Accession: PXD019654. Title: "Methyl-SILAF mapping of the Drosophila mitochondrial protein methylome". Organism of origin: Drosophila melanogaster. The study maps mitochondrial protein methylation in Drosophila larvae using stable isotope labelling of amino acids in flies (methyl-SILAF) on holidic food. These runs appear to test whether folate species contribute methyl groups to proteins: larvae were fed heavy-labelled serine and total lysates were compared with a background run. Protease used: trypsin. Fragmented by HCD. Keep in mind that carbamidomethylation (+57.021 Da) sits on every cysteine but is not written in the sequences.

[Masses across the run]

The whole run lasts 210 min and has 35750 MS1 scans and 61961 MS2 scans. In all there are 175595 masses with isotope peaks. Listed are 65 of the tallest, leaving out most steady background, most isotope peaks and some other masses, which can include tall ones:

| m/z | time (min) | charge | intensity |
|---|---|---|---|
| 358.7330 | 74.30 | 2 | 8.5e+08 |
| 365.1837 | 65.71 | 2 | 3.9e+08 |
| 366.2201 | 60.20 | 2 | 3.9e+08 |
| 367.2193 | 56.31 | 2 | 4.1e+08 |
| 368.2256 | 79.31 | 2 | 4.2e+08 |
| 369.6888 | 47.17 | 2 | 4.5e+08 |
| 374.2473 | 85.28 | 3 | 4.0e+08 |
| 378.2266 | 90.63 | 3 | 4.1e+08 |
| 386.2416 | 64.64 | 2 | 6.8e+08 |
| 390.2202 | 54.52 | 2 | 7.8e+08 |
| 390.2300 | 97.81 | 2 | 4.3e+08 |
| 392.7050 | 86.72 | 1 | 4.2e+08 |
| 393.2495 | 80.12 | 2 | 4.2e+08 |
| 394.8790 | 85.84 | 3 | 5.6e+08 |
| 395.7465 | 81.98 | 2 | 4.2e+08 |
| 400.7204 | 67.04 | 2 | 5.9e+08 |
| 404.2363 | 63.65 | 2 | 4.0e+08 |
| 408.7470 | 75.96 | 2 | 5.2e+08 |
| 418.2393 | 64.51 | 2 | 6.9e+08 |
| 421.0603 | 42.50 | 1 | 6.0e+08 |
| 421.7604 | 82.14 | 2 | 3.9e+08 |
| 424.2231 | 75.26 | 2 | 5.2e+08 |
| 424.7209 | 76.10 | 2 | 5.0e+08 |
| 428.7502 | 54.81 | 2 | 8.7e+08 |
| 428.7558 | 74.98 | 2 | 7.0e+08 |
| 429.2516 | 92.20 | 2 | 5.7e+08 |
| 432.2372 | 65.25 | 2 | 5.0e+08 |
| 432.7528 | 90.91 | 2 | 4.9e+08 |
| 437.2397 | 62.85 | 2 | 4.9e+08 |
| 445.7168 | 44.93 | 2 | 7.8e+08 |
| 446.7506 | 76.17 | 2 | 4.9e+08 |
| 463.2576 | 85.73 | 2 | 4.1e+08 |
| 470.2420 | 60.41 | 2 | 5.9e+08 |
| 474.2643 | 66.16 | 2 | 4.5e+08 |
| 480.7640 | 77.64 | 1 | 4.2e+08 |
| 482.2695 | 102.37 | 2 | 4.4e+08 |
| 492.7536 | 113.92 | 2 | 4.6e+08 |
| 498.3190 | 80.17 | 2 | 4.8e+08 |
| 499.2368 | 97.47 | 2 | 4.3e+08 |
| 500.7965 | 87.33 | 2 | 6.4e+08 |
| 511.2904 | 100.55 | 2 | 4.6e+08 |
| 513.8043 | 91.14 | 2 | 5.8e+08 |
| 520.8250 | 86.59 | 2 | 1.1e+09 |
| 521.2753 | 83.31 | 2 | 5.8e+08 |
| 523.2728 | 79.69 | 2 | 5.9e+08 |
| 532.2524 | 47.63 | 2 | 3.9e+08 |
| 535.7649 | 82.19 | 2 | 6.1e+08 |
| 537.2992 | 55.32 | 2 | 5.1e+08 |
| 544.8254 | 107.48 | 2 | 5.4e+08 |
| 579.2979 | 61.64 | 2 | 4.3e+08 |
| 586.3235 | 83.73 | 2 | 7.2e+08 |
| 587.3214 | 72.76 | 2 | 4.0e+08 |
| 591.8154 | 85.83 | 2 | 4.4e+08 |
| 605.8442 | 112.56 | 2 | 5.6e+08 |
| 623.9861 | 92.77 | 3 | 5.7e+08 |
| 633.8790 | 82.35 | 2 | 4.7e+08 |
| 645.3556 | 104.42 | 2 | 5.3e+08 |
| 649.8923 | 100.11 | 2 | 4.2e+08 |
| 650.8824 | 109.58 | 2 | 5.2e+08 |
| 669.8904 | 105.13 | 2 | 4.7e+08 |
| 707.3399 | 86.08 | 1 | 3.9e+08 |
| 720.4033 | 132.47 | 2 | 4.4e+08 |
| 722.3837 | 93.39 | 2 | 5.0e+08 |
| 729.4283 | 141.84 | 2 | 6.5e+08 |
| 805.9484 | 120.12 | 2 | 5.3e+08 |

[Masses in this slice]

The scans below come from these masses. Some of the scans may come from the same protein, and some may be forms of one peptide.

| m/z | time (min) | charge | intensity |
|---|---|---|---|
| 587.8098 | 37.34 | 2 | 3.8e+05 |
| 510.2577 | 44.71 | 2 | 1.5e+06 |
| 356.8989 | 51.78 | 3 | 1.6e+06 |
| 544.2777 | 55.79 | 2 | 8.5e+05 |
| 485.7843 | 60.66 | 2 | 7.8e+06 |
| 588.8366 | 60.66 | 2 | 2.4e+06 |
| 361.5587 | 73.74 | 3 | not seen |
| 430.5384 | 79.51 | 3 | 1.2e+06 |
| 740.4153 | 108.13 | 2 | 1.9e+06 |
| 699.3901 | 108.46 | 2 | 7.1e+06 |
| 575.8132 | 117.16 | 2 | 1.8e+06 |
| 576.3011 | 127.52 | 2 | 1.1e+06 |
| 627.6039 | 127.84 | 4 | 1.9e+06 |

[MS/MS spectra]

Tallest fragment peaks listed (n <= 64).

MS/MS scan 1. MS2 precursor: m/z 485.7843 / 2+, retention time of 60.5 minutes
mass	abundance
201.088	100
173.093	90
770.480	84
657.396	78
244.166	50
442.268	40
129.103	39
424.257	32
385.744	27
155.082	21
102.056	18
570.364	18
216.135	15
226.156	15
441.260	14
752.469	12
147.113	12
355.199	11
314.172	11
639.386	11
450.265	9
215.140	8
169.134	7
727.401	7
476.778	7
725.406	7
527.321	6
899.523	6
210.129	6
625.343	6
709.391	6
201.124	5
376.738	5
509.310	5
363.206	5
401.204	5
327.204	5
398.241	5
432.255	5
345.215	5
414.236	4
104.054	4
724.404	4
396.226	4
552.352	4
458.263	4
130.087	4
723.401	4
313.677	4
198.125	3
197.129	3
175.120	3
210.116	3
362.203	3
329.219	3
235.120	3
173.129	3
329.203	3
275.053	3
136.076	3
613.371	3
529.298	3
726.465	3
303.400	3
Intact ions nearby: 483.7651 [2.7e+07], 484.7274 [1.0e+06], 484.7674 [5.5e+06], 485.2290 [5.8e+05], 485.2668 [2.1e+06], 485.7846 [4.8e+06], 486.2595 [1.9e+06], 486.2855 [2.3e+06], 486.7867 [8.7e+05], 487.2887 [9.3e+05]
Fragment matches: 147.113: y1 | 244.166: y2 | 345.215: y3 | 442.268: y4 | 570.364: y5 | 657.396: y6 | 329.203: y6++ | 770.480: y7 | 385.744: y7++ | 899.523: y8 | 450.265: y8++ | 201.088: b2 | 314.172: b3 | 401.204: b4 | 529.298: b5 | 313.677: b6++ | 727.401: b7 | 129.103: y1-H2O | 130.087: y1-NH3 | 226.156: y2-H2O | 327.204: y3-H2O | 424.257: y4-H2O | 552.352: y5-H2O | 639.386: y6-H2O | 752.469: y7-H2O | 376.738: y7-H2O++ | 441.260: y8-H2O++ | 709.391: b7-H2O | 355.199: b7-H2O++ | 173.093: a2 | 476.778: precursor-H2O++ | 173.129: int LS-CO | 198.125: int SK-H2O | 201.124: int LS | 216.135: int SK | 329.219: int LSK | 414.236: int SKPT | 458.263: int ELSK | 102.056: immonium E
Top hit: AELSKPTPK (99%)

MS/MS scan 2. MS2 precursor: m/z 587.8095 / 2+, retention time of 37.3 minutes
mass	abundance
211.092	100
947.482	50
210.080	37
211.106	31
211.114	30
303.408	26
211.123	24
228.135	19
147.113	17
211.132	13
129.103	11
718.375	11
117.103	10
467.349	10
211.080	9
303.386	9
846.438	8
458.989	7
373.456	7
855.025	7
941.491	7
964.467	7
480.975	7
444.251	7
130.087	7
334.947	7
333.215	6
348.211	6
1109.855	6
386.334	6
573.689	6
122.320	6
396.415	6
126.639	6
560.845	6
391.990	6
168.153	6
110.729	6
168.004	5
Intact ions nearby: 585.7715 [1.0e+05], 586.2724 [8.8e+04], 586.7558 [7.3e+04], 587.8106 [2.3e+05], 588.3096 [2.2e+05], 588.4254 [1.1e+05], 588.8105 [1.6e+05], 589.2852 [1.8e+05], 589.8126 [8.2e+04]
Fragment matches: 147.113: y1 | 333.215: y3 | 718.375: y6 | 846.438: y7 | 947.482: y8 | 228.135: b2 | 129.103: y1-H2O | 130.087: y1-NH3 | 444.251: y4-NH3 | 211.106: b2-NH3
Top hit: VQTQQEQSVK (99%)

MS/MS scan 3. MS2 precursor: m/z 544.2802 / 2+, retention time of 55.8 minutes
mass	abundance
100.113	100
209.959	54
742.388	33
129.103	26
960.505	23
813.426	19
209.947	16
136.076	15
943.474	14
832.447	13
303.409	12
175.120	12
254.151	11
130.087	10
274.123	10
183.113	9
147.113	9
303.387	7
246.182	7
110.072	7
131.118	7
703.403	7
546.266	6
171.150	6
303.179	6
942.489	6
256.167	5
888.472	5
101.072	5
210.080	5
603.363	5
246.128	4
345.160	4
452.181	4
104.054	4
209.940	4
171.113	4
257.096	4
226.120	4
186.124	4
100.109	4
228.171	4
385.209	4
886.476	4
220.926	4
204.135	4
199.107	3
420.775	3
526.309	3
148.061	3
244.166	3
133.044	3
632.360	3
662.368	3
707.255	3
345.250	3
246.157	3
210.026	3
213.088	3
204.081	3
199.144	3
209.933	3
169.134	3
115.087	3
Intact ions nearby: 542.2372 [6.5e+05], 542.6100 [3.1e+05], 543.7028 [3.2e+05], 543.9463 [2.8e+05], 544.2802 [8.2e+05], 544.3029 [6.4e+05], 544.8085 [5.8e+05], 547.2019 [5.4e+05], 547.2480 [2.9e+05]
Fragment matches: 175.120: y1 | 303.179: y2 | 546.266: y5 | 742.388: y7 | 813.426: y8 | 274.123: b2 | 345.160: b3 | 246.128: a2 | 101.072: immonium Q | 133.044: immonium C(cam)
Top hit: ICAPVGGEQR as its M+1 isotope (90%)

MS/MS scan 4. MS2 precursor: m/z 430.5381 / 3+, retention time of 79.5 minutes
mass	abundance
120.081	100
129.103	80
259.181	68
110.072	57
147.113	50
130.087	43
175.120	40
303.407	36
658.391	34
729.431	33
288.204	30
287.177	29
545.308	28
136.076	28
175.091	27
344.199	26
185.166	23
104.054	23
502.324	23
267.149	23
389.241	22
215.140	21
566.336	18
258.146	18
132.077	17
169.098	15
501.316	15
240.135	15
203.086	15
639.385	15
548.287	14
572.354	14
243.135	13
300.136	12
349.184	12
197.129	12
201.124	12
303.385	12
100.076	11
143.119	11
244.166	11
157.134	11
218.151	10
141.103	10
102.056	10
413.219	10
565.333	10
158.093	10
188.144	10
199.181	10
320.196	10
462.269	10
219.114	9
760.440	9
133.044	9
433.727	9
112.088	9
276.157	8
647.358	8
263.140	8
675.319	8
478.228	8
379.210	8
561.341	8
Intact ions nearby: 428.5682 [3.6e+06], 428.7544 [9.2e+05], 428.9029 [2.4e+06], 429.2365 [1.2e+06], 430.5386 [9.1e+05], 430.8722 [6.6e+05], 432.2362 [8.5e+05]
Fragment matches: 147.113: y1 | 276.157: y2 | 389.241: y3 | 502.324: y4 | 639.385: y5 | 320.196: y5++ | 129.103: y1-H2O | 130.087: y1-NH3 | 258.146: y2-H2O | 102.056: immonium E | 110.072: immonium H | 120.081: immonium F | 133.044: immonium C(cam)
Top hit: NCDNFHILEK (99%)

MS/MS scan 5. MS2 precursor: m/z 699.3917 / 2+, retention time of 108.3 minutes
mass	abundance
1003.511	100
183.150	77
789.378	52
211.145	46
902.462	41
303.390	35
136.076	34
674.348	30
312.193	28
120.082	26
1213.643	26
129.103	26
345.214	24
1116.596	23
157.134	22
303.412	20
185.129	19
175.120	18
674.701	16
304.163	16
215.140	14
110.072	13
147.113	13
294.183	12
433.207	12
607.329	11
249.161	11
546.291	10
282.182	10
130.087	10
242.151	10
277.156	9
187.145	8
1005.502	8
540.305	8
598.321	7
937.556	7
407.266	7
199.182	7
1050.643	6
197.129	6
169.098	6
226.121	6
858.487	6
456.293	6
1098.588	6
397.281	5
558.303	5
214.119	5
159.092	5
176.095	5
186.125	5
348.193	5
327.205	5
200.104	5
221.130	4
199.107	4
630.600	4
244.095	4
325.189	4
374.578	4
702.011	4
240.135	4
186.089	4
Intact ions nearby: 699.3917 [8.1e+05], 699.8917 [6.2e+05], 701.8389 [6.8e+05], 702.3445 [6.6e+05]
Fragment matches: 175.120: y1 | 304.163: y2 | 433.207: y3 | 546.291: y4 | 674.348: y5 | 789.378: y6 | 902.462: y7 | 1003.511: y8 | 1116.596: y9 | 1213.643: y10 | 607.329: y10++ | 185.129: b2 | 282.182: b3 | 1098.588: y9-H2O | 598.321: y10-H2O++ | 157.134: a2 | 169.098: int AP | 183.150: int PL-CO | 187.145: int LT-CO | 197.129: int LT-H2O | 211.145: int PL | 215.140: int LT | 242.151: int QL | 244.095: int DQ | 294.183: int PLT-H2O | 312.193: int PLT | 540.305: int PLTID
Top hit: LAPLTIDQLEER (99%)

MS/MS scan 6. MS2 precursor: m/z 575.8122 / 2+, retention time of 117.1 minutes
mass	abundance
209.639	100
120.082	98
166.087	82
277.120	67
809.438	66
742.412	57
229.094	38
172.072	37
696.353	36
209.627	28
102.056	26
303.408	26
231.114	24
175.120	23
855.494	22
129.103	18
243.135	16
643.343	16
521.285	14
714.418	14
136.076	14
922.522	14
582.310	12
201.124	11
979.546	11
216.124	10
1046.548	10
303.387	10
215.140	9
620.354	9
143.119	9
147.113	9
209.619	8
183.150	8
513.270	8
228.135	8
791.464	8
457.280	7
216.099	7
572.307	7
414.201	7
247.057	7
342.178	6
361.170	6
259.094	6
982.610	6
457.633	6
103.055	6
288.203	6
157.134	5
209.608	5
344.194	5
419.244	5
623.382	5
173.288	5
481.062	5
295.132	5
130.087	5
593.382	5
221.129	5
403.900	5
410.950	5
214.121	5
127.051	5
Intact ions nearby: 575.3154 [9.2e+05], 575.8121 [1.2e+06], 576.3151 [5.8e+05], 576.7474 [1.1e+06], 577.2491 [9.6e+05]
Fragment matches: 175.120: y1 | 288.203: y2 | 419.244: y3 | 582.310: y4 | 696.353: y5 | 809.438: y6 | 922.522: y7 | 979.546: y8 | 172.072: b2 | 229.094: b3 | 342.178: b4 | 228.135: int GGI | 136.076: immonium Y
Top hit: NGGILNYMIR (90%)

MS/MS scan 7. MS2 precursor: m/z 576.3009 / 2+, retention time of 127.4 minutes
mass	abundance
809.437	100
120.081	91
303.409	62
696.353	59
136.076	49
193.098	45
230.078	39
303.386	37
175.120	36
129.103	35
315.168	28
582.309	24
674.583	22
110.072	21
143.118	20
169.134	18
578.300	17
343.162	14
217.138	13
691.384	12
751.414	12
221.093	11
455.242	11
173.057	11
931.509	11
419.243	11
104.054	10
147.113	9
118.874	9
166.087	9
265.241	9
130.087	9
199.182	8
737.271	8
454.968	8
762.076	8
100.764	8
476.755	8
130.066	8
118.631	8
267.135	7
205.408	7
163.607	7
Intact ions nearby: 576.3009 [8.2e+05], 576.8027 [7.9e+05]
Relative to scan 6, this peptide measures about 0.98 Da heavier. The peaks in common include scan 6's y1, y3, y4, y5 and y6. Shifted by that mass: scan 6's b3 to 230.078, b4 to 343.162.
Fragment matches: 175.120: y1 | 419.243: y3 | 582.309: y4 | 696.353: y5 | 809.437: y6 | 173.057: b2 | 230.078: b3 | 343.162: b4 | 315.168: a4 | 104.054: immonium M | 136.076: immonium Y
Top hit: N[Deamidated]GGILNYMIR (98%)

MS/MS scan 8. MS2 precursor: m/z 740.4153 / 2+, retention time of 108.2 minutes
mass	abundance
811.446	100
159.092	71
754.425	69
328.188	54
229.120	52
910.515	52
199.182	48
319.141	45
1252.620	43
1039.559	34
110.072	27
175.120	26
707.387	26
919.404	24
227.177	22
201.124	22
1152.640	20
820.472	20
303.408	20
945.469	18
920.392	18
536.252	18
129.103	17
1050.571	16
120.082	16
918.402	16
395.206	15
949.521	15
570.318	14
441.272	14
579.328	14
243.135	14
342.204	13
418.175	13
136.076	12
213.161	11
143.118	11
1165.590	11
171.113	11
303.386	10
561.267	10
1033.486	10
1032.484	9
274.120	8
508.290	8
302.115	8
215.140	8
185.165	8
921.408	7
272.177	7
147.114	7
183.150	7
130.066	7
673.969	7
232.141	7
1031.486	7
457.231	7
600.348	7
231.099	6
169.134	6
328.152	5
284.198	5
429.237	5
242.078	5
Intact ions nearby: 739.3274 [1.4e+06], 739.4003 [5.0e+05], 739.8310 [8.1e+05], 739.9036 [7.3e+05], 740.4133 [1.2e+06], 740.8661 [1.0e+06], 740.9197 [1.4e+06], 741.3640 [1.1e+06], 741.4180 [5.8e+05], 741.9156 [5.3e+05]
Fragment matches: 175.120: y1 | 600.348: y6 | 754.425: y8 | 811.446: y9 | 910.515: y10 | 1039.559: y11 | 1152.640: y12 | 229.120: b2 | 328.188: b3 | 441.272: b4 | 570.318: b5 | 201.124: a2 | 342.204: int VLE
Top hit: DLVLEVGPGPGGITR (99%)

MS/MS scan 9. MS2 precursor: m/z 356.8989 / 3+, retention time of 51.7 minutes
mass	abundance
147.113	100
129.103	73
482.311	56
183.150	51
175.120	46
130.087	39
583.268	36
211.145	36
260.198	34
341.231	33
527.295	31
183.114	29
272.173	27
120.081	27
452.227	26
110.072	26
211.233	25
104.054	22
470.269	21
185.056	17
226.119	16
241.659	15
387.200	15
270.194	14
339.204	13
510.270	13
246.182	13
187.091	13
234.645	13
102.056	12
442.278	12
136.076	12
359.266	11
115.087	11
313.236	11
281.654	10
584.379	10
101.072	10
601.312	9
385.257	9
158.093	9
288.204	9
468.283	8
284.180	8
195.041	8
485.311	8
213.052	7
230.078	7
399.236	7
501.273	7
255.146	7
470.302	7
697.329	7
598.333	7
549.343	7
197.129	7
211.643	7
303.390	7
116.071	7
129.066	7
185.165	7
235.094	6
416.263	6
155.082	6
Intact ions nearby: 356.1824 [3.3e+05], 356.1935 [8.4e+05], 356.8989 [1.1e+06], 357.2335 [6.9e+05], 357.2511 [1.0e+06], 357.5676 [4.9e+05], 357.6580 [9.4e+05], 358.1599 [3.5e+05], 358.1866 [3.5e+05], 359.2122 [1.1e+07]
Fragment matches: 147.113: y1 | 246.182: y2 | 359.266: y3 | 584.379: y5 | 129.103: b2++ | 485.311: b4 | 130.087: y1-NH3 | 470.302: y4-NH3 | 284.180: y5-NH3++ | 468.283: b4-NH3 | 234.645: b4-NH3++ | 339.204: int PQI | 101.072: immonium Q
Top hit: KKLDPQIVK (99%)

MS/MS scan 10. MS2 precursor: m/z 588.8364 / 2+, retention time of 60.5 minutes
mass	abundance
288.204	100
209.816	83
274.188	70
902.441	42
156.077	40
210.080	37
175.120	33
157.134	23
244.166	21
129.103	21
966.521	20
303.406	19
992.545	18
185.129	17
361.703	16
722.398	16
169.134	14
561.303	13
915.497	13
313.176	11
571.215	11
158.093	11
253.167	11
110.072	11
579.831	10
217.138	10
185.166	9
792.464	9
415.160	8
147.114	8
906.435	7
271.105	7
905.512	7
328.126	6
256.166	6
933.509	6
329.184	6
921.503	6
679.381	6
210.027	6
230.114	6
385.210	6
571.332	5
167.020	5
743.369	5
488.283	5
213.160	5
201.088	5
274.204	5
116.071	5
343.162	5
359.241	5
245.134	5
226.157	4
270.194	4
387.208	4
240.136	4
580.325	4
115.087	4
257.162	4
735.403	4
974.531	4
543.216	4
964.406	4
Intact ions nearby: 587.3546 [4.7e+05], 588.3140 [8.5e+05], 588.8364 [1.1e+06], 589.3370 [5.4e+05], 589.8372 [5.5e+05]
Fragment matches: none made
Top hit: unidentified

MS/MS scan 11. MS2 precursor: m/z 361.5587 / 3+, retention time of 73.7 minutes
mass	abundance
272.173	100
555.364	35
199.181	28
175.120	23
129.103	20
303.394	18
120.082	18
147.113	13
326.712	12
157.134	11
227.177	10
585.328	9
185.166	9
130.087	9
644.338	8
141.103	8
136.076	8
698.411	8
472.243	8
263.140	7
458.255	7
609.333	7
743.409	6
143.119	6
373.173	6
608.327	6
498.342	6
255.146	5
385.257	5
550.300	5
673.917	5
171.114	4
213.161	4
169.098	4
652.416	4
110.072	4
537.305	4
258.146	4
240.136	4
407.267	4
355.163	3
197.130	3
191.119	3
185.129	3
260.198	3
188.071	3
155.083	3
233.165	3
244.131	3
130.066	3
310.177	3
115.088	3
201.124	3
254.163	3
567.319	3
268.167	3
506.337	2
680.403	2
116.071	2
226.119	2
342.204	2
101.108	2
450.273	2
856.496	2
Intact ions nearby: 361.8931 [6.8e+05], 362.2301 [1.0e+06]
Fragment matches: 175.120: y1 | 272.173: y2 | 644.338: y5 | 743.409: y6 | 856.496: y7 | 227.177: b2 | 254.163: y2-H2O | 255.146: y2-NH3 | 199.181: a2 | 342.204: int LVE | 355.163: int EKD-H2O | 373.173: int EKD | 472.243: int VEKD | 101.108: immonium K
Top hit: LLLVEKDPR (99%)

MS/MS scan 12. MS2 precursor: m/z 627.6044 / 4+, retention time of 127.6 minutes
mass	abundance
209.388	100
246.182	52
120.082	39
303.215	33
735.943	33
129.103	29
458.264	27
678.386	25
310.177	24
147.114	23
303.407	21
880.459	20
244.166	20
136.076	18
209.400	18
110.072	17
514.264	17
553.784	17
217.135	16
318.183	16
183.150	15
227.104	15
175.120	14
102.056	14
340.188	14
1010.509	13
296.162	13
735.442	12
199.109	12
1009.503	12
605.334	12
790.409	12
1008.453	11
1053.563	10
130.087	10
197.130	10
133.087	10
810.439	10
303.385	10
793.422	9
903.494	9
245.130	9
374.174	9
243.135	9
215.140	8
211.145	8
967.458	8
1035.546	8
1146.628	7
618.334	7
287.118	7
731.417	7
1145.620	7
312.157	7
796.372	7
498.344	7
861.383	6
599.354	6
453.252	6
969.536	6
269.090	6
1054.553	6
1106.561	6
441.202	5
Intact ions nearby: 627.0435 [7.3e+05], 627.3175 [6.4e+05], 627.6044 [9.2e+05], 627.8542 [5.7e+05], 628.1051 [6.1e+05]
Fragment matches: 175.120: y1 | 303.215: y2 | 790.409: y6 | 903.494: y7 | 1145.620: y9 | 678.386: y11++ | 810.439: b7 | 1035.546: b9-NH3 | 102.056: immonium E | 1146.628: y9 iso1
Top hit: QLKPVDELEVPLELIDEKDKR as its M+1 isotope (90%)

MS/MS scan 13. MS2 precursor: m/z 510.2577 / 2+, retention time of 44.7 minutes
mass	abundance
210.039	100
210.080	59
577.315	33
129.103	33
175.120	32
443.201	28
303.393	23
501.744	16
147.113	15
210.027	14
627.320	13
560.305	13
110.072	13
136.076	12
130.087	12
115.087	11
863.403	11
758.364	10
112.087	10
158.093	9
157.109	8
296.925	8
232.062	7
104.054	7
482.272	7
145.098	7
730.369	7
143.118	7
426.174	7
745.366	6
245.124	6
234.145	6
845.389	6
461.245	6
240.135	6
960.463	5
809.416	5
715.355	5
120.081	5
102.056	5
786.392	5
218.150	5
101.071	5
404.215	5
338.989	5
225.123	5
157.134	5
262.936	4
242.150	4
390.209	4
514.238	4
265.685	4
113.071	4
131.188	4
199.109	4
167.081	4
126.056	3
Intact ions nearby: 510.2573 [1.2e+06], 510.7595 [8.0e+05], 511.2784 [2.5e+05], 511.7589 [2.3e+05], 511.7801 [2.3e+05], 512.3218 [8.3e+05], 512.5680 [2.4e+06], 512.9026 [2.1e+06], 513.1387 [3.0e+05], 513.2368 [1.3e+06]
Fragment matches: 175.120: y1 | 577.315: y5 | 863.403: y8 | 443.201: b4 | 514.238: b5 | 627.320: b6 | 758.364: b7 | 845.389: b8 | 157.109: y1-H2O | 158.093: y1-NH3 | 245.124: y2-NH3 | 426.174: b4-NH3 | 730.369: a7 | 501.744: precursor-NH3++ | 104.054: immonium M | 112.087: immonium R-NH3
Top hit: RGNDAIMSR (99%)

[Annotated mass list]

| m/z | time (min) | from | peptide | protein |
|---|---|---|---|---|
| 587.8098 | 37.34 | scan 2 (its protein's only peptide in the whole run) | VQTQQEQSVK | Pex3 (rests on one peptide) |
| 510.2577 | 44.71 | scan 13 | RGNDAIMSR | Cytoplasmic aconitate hydratase (C7LA95) |
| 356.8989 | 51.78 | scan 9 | KKLDPQIVK | mRpL40 |
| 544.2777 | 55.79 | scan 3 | ICAPVGGEQR as its M+1 isotope | mtTFB1 |
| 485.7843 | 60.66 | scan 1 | AELSKPTPK | ATPsynE |
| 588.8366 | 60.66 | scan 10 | unknown | - |
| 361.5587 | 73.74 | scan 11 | LLLVEKDPR | mtTFB1 |
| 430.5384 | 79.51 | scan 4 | NCDNFHILEK | Cytoplasmic aconitate hydratase (C7LA95) |
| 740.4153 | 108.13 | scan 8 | DLVLEVGPGPGGITR | mtTFB1 |
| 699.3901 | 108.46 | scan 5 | LAPLTIDQLEER | mRpL40 |
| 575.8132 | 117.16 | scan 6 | NGGILNYMIR | Cytoplasmic aconitate hydratase (C7LA95) |
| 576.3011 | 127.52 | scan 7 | N[Deamidated]GGILNYMIR | Cytoplasmic aconitate hydratase (C7LA95) |
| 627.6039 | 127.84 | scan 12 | QLKPVDELEVPLELIDEKDKR as its M+1 isotope | mRpL40 |

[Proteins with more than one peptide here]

- Scans 3, 8 and 11: 3 peptides of Dimethyladenosine transferase 1, mitochondrial (mtTFB1, Q9VTM5). These scans cover residues 61-75, 85-93 and 183-192 of its 330 residues.
- Scans 4, 6, 7 and 13: 3 peptides of Cytoplasmic aconitate hydratase (C7LA95). These scans cover residues 83-92, 756-764 and 919-928 of its 932 residues.
- Scans 5, 9 and 12: 3 peptides of Large ribosomal subunit protein mL40 (mRpL40, Q9VGP7). These scans cover residues 42-50, 73-93 and 97-108 of its 196 residues.